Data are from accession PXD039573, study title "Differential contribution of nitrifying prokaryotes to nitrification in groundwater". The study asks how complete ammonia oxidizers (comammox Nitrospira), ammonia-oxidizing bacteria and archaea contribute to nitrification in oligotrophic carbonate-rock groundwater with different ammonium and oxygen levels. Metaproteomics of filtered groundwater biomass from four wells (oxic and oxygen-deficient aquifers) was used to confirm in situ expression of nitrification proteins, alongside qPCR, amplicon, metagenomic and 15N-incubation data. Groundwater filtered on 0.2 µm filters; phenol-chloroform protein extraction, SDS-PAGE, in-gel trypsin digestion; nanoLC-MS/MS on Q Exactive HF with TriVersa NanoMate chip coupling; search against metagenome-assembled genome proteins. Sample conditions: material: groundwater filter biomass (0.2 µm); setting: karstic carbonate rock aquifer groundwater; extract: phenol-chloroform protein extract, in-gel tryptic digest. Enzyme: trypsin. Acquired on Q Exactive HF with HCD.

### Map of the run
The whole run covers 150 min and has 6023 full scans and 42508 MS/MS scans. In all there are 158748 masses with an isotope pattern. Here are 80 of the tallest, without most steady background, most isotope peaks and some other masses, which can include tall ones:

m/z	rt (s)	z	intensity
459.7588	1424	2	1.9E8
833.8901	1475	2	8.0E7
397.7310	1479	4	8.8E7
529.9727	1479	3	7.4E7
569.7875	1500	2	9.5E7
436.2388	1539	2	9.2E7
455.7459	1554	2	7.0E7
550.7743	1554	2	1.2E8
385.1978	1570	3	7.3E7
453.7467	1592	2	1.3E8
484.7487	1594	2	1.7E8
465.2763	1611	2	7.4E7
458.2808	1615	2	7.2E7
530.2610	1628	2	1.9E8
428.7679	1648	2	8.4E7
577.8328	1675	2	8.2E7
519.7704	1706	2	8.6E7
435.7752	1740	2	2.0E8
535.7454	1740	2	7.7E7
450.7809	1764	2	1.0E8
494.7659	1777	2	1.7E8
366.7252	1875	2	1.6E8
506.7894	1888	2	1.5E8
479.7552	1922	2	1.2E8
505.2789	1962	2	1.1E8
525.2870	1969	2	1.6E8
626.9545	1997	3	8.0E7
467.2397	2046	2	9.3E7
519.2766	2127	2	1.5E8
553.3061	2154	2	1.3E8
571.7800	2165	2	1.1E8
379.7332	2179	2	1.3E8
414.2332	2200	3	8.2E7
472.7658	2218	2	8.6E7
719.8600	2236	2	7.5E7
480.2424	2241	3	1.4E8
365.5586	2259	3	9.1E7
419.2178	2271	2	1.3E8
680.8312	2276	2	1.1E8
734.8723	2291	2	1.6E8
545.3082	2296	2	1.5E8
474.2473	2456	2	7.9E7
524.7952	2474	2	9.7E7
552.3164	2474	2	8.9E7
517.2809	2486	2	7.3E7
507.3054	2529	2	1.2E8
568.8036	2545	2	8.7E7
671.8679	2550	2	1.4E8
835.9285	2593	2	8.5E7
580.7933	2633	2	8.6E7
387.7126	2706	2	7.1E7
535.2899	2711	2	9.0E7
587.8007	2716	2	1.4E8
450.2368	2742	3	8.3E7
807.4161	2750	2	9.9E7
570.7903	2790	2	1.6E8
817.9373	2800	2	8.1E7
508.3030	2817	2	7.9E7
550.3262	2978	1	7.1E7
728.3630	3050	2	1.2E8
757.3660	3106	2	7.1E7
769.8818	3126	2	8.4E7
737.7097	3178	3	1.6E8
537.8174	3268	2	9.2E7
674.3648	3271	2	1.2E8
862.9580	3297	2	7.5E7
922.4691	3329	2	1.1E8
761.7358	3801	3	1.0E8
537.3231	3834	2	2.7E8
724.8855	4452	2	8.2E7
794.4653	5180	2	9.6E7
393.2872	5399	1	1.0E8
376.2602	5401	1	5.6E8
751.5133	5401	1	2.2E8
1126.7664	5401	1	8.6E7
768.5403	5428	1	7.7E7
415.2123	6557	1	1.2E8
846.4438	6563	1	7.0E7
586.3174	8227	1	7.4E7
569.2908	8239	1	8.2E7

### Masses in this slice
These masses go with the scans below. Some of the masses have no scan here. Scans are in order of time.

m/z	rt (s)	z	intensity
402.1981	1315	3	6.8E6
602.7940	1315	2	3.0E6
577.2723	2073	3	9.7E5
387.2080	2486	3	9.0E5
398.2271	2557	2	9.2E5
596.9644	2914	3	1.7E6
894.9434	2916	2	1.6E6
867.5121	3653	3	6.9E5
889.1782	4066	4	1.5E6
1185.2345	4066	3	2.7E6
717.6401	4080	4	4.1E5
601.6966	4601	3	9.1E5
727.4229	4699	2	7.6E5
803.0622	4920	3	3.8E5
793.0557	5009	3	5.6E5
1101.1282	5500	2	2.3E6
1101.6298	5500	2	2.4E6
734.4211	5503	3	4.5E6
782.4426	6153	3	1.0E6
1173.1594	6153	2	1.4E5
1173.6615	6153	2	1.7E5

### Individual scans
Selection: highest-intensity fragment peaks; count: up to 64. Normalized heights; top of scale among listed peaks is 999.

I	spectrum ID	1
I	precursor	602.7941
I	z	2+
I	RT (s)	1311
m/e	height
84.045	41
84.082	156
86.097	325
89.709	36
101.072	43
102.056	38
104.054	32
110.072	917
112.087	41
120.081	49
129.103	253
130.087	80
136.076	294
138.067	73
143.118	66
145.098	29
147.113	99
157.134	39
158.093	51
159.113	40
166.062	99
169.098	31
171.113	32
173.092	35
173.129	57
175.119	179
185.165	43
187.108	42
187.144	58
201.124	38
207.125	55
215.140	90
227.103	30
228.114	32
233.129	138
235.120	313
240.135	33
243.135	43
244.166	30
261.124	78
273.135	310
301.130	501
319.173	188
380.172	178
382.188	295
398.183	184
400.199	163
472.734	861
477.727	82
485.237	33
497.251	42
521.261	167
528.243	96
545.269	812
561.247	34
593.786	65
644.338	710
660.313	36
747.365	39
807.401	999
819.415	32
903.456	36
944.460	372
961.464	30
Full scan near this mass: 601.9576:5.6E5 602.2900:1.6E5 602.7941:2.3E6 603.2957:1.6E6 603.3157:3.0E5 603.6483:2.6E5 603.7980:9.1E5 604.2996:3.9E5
Best match: YPHYVPEGSR - high, 99%
Explained peaks:
84.045,imm. E-H2O
102.056,imm. E
110.072,imm. H
112.087,imm. R-NH3
136.076,imm. Y
158.093,y1-NH3
175.119,y1
207.125,PH-CO internal
227.103,PE internal
233.129,a2
235.120,PH internal
261.124,b2
273.135,y5++
301.130,HY internal
319.173,y3
380.172,b3-H2O
398.183,b3
400.199,HYV internal
472.734,y8++
497.251,PHYV internal
521.261,y9++
528.243,y5-NH3
545.269,y5
561.247,b4
593.786,p-H2O++
644.338,y6
660.313,b5
807.401,y7
944.460,y8

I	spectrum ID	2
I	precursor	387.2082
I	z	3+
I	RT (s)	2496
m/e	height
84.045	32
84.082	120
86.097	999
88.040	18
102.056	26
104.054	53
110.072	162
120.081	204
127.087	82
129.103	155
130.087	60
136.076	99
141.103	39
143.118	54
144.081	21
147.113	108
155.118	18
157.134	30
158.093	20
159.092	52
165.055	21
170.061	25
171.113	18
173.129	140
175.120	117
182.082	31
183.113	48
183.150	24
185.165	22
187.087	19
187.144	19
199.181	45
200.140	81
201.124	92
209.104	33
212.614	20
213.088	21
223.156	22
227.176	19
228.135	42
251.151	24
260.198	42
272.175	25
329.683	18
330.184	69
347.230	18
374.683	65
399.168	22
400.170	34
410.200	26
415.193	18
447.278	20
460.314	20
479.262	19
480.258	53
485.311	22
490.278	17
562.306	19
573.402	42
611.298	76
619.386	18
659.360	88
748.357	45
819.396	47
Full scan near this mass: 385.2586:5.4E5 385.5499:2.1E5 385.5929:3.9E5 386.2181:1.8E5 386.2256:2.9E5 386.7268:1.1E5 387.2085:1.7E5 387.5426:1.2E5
Best match: INIAHMTFGR - high, 99%
Explained peaks:
86.097,imm. L/I
104.054,imm. M
110.072,imm. H
120.081,imm. F
158.093,y1-NH3
175.120,y1
200.140,a2
209.104,AH internal
228.135,b2
374.683,y6++
410.200,y7++
480.258,y4
611.298,y5
748.357,y6
819.396,y7

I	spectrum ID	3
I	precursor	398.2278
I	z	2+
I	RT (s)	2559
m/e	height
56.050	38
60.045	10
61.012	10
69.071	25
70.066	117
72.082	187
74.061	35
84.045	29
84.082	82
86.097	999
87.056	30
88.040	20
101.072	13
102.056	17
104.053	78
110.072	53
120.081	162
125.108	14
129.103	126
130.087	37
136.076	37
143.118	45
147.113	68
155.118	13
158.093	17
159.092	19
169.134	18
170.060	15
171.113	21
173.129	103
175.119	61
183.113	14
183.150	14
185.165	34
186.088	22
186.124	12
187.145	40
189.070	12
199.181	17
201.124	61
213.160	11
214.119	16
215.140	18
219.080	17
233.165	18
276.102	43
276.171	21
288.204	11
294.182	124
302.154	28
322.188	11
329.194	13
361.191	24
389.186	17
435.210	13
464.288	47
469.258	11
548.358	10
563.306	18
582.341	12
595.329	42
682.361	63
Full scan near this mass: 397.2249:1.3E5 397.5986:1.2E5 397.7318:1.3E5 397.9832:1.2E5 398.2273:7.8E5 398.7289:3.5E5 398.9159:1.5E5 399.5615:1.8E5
Best match: LSMGIFK - fairly high, 95%
Explained peaks:
60.045,imm. S
84.082,imm. K-NH3
86.097,imm. L/I
104.053,imm. M
120.081,imm. F
129.103,y1-H2O
130.087,y1-NH3
143.118,GI-CO internal
147.113,y1
171.113,GI internal
173.129,a2
183.113,b2-H2O
189.070,MG internal
201.124,b2
219.080,SM internal
276.102,SMG internal
276.171,y2-H2O
294.182,y2
302.154,MGI internal
361.191,a4
389.186,b4
464.288,y4
595.329,y5
682.361,y6

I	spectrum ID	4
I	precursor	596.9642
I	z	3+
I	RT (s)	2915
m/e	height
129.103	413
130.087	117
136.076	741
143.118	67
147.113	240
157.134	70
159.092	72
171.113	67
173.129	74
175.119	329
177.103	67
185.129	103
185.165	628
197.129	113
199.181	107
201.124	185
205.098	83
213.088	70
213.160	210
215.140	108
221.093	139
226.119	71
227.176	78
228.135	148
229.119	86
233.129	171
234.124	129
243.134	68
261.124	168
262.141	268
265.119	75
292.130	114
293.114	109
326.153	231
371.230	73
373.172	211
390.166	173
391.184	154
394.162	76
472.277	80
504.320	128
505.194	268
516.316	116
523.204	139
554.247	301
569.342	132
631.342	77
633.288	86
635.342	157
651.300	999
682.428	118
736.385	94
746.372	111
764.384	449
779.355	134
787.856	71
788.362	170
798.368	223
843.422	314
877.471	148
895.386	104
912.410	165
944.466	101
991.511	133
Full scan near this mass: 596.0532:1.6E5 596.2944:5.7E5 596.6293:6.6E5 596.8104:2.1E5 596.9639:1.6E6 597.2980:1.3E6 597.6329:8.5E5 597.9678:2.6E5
Best match: LVFGSDSHTPDDLLDR selected as M+2 - fairly high, 90%
Explained peaks:
175.119,y1
185.165,a2
213.160,b2
516.316,y4
631.342,y5
633.288,y11-H2O++
746.372,y6
787.856,y14++
788.362,y14++ isotope
843.422,y7

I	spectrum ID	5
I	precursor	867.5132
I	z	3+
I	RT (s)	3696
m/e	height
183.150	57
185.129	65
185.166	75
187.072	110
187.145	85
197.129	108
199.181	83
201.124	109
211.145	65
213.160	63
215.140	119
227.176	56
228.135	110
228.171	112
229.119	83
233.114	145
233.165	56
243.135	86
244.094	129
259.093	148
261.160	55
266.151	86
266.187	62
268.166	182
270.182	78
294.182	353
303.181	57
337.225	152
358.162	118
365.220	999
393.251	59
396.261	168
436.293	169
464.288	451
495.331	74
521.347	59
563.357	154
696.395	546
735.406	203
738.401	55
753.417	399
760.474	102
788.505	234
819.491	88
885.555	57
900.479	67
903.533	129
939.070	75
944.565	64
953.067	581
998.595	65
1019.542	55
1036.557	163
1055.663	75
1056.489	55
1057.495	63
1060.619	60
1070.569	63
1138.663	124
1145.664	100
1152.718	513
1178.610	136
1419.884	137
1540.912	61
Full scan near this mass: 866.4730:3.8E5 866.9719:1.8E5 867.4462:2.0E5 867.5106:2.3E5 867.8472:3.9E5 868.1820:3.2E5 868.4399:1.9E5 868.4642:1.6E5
Best match: VLALGAPYVKAVGMARPPLLAAHVGK selected as M+1 - very low, 30%
Explained peaks:
185.166,a2
213.160,b2
266.187,b3-H2O
436.293,b5-H2O
944.565,b19-NH3++
953.067,b19++

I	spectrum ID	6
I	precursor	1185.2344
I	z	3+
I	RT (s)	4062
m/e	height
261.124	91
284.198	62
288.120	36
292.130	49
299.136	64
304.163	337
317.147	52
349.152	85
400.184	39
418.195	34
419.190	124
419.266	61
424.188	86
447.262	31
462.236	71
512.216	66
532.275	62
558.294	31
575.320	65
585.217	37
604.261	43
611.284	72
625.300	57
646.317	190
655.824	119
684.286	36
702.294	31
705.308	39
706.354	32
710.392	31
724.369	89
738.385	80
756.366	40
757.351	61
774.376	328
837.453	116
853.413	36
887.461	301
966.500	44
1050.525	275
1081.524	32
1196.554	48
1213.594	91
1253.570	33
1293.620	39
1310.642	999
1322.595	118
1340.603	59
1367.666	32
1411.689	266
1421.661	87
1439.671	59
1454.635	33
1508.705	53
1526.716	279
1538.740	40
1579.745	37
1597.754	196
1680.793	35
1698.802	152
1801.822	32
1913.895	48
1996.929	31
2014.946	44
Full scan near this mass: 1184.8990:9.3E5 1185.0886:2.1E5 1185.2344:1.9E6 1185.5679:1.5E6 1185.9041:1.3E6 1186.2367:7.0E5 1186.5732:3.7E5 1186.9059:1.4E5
Best match: IIGYQYVEDDGSVVTSQTADTPYYIQNLDER selected as M+1 - high, 99%
Explained peaks:
261.124,PY internal
284.198,b3
288.120,TAD internal
292.130,YQ internal
299.136,TSQ-H2O internal
304.163,y2
317.147,TSQ internal
349.152,GYQ internal
418.195,TSQT internal
419.190,y3
419.266,a4
424.188,PYY internal
447.262,b4
462.236,IGYQ internal
512.216,GYQY internal
532.275,y4
558.294,b5-NH3
575.320,b5
646.317,y5
655.824,y10++
706.354,y11++
710.392,a6
738.385,b6
756.366,y6-H2O
757.351,y6-NH3
774.376,y6
837.453,b7
887.461,y7
966.500,b8
1050.525,y8
1081.524,b9
1196.554,b10
1213.594,y9
1253.570,b11
1293.620,y10-NH3
1310.642,y10
1322.595,b12-H2O
1340.603,b12
1411.689,y11
1421.661,b13-H2O
1439.671,b13
1508.705,y12-H2O
1526.716,y12
1538.740,b14
1579.745,y13-H2O
1597.754,y13
1680.793,y14-H2O
1698.802,y14
1913.895,y16
1996.929,y17-H2O
2014.946,y17

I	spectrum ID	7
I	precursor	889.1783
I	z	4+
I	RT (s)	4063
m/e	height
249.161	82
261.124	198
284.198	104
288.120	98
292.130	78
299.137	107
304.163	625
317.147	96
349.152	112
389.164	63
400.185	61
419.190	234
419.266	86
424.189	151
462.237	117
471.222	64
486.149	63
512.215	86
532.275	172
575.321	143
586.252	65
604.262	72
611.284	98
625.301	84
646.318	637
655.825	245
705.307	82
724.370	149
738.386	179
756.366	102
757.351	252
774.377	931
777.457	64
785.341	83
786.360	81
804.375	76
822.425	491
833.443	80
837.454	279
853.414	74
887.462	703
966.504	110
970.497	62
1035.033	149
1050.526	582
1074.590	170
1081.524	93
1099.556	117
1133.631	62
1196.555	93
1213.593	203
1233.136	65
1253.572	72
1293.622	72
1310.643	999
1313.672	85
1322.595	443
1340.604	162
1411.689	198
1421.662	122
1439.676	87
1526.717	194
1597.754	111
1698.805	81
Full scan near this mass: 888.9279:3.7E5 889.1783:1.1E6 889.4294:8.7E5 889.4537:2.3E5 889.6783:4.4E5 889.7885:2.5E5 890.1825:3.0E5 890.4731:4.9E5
Best match: IIGYQYVEDDGSVVTSQTADTPYYIQNLDER selected as M+1 - high, 99%
Explained peaks:
261.124,PY internal
284.198,b3
288.120,TAD internal
292.130,YQ internal
299.137,TSQ-H2O internal
304.163,y2
317.147,TSQ internal
349.152,GYQ internal
419.190,y3
424.189,PYY internal
462.237,IGYQ internal
471.222,QNLD internal
512.215,GYQY internal
532.275,y4
575.321,b5
646.318,y5
655.825,y10++
738.386,b6
756.366,y6-H2O
757.351,y6-NH3
774.377,y6
837.454,b7
887.462,y7
966.504,b8
1050.526,y8
1081.524,b9
1196.555,b10
1213.593,y9
1253.572,b11
1293.622,y10-NH3
1310.643,y10
1322.595,b12-H2O
1340.604,b12
1411.689,y11
1421.662,b13-H2O
1439.676,b13
1526.717,y12
1597.754,y13
1698.805,y14

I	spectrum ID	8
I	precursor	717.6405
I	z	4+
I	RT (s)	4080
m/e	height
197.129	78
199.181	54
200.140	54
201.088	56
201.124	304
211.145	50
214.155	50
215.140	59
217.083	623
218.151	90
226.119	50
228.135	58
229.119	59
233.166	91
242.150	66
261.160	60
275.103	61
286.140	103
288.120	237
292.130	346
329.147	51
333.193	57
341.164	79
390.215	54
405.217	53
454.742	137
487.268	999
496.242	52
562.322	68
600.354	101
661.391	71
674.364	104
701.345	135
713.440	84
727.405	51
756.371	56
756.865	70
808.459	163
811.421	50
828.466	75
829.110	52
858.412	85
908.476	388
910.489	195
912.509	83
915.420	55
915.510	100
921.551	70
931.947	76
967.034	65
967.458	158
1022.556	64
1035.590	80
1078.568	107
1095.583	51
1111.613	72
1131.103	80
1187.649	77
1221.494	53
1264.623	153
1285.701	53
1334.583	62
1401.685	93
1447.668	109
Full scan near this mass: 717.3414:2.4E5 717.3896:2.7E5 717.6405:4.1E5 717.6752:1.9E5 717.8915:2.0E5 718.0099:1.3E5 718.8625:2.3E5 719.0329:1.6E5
Best match: TVYQLAEELGLEKEELLPHGHYVAK selected as M+1 - fairly high, 90%
Explained peaks:
200.140,y2-H2O
201.124,b2
218.151,y2
454.742,y8++
674.364,y6
811.421,y7
908.476,y8
910.489,y16++
967.034,y17++
1022.556,y18-H2O++

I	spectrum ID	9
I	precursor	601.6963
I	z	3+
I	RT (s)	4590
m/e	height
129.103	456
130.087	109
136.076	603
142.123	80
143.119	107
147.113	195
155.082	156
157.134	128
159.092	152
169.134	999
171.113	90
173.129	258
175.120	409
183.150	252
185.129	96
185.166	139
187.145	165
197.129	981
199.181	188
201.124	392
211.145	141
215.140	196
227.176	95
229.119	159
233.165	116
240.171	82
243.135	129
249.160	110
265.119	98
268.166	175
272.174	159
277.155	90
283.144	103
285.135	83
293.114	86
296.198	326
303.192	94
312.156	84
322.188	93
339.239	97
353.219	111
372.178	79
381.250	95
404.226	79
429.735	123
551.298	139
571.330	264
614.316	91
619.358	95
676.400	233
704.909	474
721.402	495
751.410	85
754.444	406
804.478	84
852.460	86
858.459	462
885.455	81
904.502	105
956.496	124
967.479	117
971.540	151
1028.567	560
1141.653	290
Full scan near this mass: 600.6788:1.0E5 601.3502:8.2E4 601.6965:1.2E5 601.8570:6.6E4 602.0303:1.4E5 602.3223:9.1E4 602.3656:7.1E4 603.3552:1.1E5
Best match: VPVVGPILGLHGLFATGR - medium, 75%
Explained peaks:
143.119,LG-CO internal
155.082,GP internal
169.134,a2
171.113,LG internal
175.120,y1
183.150,PI-CO internal
197.129,b2
199.181,IL-CO internal
211.145,PI internal
227.176,IL internal
268.166,GPI internal
296.198,b3
353.219,PVVG internal
381.250,GPIL internal
404.226,y4
429.735,y8++
551.298,y5
571.330,y11++
619.358,y12-NH3++
676.400,y13++
704.909,y14++
721.402,y7
754.444,y15++
858.459,y8
971.540,y9
1028.567,y10
1141.653,y11

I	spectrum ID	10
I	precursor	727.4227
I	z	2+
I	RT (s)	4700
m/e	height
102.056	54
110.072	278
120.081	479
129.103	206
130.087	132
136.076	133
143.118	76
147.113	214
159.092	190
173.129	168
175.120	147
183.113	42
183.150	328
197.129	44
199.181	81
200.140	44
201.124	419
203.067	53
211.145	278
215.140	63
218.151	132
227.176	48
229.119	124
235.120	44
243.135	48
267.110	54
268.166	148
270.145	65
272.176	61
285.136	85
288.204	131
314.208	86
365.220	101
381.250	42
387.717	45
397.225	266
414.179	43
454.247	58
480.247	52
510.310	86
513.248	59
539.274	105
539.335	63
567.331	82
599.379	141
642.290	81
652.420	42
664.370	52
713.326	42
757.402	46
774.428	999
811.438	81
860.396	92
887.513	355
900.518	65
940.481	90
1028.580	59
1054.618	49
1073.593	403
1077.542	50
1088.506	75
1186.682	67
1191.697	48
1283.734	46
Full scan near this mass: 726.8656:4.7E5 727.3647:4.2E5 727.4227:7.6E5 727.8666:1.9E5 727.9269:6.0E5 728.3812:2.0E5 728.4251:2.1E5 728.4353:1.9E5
Best match: GLPLWLPNGAFIR - high, 99%
Explained peaks:
120.081,imm. F
143.118,a2
159.092,imm. W
175.120,y1
268.166,b3
288.204,y2
381.250,b4
387.717,y7++
397.225,PLW internal
510.310,LPLW internal
539.335,a5
567.331,b5
757.402,y7-NH3
774.428,y7
887.513,y8
1073.593,y9
1186.682,y10
1283.734,y11

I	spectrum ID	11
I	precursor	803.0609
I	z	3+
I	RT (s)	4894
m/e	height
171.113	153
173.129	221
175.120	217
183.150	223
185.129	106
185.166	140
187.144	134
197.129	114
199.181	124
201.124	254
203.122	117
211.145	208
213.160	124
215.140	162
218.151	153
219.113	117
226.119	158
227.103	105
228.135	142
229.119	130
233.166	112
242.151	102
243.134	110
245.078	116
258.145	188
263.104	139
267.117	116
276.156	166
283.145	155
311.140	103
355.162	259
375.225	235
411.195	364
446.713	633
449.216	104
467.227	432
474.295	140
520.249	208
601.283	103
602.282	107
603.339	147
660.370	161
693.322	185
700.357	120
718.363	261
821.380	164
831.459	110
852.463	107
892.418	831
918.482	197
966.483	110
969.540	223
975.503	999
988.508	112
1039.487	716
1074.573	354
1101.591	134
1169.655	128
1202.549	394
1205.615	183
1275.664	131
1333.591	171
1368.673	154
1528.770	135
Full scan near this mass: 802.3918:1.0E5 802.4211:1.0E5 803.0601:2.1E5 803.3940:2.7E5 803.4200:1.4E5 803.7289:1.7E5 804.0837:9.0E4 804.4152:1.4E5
Best match: no reliable match

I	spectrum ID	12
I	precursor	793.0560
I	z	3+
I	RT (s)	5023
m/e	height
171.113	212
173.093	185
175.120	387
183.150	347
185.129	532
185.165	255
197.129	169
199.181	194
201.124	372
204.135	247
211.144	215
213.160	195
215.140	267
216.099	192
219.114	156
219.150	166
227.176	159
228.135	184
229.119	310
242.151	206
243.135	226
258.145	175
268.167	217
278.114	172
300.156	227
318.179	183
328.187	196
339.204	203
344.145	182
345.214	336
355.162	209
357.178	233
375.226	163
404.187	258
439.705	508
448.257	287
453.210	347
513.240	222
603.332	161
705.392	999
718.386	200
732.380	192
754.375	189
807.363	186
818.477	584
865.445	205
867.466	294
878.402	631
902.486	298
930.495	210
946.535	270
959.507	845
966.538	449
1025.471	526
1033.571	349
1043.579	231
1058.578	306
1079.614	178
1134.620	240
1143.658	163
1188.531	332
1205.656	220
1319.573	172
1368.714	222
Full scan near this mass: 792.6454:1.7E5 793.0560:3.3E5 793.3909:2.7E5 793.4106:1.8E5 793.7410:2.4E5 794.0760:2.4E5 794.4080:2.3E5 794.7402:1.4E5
Best match: HDSLPEQAFYMVGGIDEVIEK - fairly high, 90%
Explained peaks:
228.135,GGI internal
258.145,y2-H2O
344.145,DEV internal
355.162,PEQ internal
404.187,b7++
439.705,b8++
453.210,b4
513.240,b9++
732.380,y6
807.363,b7
878.402,b8
902.486,y8
959.507,y9
1025.471,b9
1058.578,y10
1188.531,b10
1319.573,b11

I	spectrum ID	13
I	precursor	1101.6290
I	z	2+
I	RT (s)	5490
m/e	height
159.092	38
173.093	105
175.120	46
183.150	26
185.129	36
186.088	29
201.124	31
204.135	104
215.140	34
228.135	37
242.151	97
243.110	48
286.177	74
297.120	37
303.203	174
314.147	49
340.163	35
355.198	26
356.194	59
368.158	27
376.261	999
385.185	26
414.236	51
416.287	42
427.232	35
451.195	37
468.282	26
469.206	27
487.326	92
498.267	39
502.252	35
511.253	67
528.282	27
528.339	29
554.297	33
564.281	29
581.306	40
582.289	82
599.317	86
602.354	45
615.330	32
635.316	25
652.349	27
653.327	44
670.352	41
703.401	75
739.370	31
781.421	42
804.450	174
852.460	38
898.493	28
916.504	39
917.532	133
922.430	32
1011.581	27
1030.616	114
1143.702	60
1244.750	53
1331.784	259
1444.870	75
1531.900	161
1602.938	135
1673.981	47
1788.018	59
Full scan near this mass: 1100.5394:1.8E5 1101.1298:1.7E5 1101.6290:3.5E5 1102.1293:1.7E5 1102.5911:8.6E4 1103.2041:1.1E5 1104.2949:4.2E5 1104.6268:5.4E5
Best match: TALQNAASISTLLLTTDAIVGK selected as M+1 - high, 99%
Explained peaks:
173.093,b2
185.129,AL internal
186.088,NA internal
201.124,SI internal
204.135,y2
215.140,TL internal
242.151,LQ internal
243.110,QN internal
286.177,b3
303.203,y3
314.147,QNA internal
356.194,LQN internal
385.185,QNAA internal
414.236,b4
416.287,y4
427.232,ALQN internal
487.326,y5
511.253,b5-NH3
528.282,b5
581.306,b6-H2O
582.289,b6-NH3
599.317,b6
602.354,y6
652.349,b7-H2O
653.327,b7-NH3
670.352,b7
703.401,y7
739.370,b8-H2O
804.450,y8
852.460,b9-H2O
917.532,y9
1030.616,y10
1143.702,y11
1244.750,y12
1331.784,y13
1444.870,y14
1531.900,y15
1602.938,y16
1673.981,y17
1788.018,y18

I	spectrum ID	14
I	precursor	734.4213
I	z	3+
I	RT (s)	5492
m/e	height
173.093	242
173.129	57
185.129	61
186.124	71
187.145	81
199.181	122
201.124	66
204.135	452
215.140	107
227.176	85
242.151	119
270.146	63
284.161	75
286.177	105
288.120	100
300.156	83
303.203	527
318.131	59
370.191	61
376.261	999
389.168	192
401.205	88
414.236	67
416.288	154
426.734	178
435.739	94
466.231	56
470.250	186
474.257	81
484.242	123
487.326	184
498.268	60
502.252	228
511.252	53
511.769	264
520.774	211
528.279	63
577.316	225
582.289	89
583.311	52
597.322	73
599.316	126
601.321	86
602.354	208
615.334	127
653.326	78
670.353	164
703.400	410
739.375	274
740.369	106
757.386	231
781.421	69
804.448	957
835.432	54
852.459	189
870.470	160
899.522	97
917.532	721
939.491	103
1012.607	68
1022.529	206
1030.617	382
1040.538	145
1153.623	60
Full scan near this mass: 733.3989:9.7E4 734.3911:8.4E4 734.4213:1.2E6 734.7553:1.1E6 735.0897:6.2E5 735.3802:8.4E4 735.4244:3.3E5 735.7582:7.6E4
Best match: TALQNAASISTLLLTTDAIVGK - high, 99%
Explained peaks:
173.093,b2
173.129,SI-CO internal
185.129,AL internal
186.124,y2-H2O
187.145,TL-CO internal
199.181,LL-CO internal
201.124,SI internal
204.135,y2
215.140,TL internal
227.176,LL internal
242.151,LQ internal
286.177,b3
288.120,TDA internal
300.156,DAI internal
303.203,y3
318.131,TTD internal
389.168,TTDA internal
401.205,TDAI internal
414.236,b4
416.288,y4
487.326,y5
511.252,b5-NH3
528.279,b5
582.289,b6-NH3
599.316,b6
602.354,y6
653.326,b7-NH3
670.353,b7
703.400,y7
739.375,b8-H2O
757.386,b8
804.448,y8
852.459,b9-H2O
870.470,b9
899.522,y9-H2O
917.532,y9
939.491,b10-H2O
1012.607,y10-H2O
1030.617,y10
1040.538,b11-H2O
1153.623,b12-H2O

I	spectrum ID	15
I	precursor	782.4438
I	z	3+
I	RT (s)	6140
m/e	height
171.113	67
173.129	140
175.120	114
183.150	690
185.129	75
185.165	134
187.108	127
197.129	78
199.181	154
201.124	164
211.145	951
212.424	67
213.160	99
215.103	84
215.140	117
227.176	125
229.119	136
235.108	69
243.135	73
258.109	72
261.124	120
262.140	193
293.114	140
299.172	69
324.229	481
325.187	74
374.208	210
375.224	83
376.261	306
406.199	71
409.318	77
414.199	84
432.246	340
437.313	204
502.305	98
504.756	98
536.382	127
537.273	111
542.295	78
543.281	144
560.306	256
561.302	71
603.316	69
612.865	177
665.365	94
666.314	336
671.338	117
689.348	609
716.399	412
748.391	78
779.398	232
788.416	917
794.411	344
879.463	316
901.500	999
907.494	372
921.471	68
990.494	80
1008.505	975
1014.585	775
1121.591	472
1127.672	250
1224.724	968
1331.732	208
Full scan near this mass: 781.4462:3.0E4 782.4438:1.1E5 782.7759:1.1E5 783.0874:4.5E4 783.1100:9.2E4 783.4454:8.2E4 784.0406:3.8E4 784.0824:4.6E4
Best match: DVKPYLYEIPLILVEQGLDK - high, 99%
Explained peaks:
171.113,GL internal
183.150,IP-CO internal
185.165,LV-CO internal
187.108,a2
199.181,LI-CO internal
201.124,VE-CO internal
211.145,IP internal
213.160,LV internal
215.103,b2
215.140,EI-CO internal
227.176,LI internal
229.119,VE internal
243.135,EI internal
258.109,EQ internal
261.124,PY internal
262.140,y2
293.114,YE internal
299.172,QGL internal
324.229,IPL internal
325.187,b3-H2O
374.208,PYL internal
375.224,y3
406.199,LYE internal
414.199,VEQG internal
432.246,y4
437.313,IPLI internal
502.305,KPYL internal
504.756,b8++
536.382,PLILV internal
537.273,PYLY internal
542.295,y5-H2O
543.281,y5-NH3
560.306,y5
561.302,b9++
603.316,b5
612.865,y11++
666.314,PYLYE internal
671.338,y6-H2O
689.348,y6
716.399,b6
779.398,PYLYEI internal
788.416,y7
879.463,b7
901.500,y8
990.494,b8-H2O
1008.505,b8
1014.585,y9
1121.591,b9
1127.672,y10
1224.724,y11
1331.732,b11

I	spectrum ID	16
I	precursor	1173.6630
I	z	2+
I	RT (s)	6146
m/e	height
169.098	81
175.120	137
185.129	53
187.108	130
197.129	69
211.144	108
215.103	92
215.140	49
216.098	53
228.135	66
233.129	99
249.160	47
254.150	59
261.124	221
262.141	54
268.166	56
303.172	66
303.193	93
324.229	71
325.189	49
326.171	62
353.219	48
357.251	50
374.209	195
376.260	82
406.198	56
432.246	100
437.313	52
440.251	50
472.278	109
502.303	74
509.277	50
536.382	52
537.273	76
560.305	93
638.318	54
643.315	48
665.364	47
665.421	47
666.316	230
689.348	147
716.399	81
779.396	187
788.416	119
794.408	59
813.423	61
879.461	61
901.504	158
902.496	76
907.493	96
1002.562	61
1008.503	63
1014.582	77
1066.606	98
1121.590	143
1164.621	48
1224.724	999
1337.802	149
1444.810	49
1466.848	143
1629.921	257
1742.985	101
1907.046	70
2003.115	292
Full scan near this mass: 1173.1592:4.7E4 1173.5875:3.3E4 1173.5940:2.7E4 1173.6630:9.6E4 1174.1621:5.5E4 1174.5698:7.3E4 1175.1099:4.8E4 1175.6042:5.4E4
Best match: DVKPYLYEIPLILVEQGLDK selected as M+1 - high, 99%
Explained peaks:
187.108,a2
211.144,IP internal
215.103,b2
233.129,PY-CO internal
261.124,PY internal
262.141,y2
324.229,IPL internal
325.189,b3-H2O
326.171,b3-NH3
374.209,PYL internal
406.198,LYE internal
432.246,y4
437.313,IPLI internal
440.251,b4
502.303,KPYL internal
536.382,PLILV internal
537.273,PYLY internal
560.305,y5
665.421,PLILVE internal
666.316,PYLYE internal
689.348,y6
716.399,b6
779.396,PYLYEI internal
788.416,y7
879.461,b7
901.504,y8
1008.503,b8
1014.582,y9
1121.590,b9
1224.724,y11
1337.802,y12
1444.810,b12
1466.848,y13
1629.921,y14
1742.985,y15
2003.115,y17

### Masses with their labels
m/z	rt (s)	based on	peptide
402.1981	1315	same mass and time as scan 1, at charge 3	YPHYVPEGSR
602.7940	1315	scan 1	YPHYVPEGSR
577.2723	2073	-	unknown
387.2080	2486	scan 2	INIAHMTFGR
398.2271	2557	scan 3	LSMGIFK
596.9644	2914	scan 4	LVFGSDSHTPDDLLDR selected as M+2
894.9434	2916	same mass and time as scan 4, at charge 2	LVFGSDSHTPDDLLDR selected as M+2
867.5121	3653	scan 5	VLALGAPYVKAVGMARPPLLAAHVGK selected as M+1 (only a guess)
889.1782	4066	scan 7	IIGYQYVEDDGSVVTSQTADTPYYIQNLDER selected as M+1
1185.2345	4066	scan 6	IIGYQYVEDDGSVVTSQTADTPYYIQNLDER selected as M+1
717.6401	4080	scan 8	TVYQLAEELGLEKEELLPHGHYVAK selected as M+1
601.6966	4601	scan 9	VPVVGPILGLHGLFATGR (uncertain)
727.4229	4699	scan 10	GLPLWLPNGAFIR
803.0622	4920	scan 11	unknown
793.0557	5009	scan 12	HDSLPEQAFYMVGGIDEVIEK
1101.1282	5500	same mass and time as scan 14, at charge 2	TALQNAASISTLLLTTDAIVGK
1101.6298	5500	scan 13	TALQNAASISTLLLTTDAIVGK selected as M+1
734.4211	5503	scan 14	TALQNAASISTLLLTTDAIVGK
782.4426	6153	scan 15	DVKPYLYEIPLILVEQGLDK
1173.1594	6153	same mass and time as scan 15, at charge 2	DVKPYLYEIPLILVEQGLDK
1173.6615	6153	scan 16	DVKPYLYEIPLILVEQGLDK selected as M+1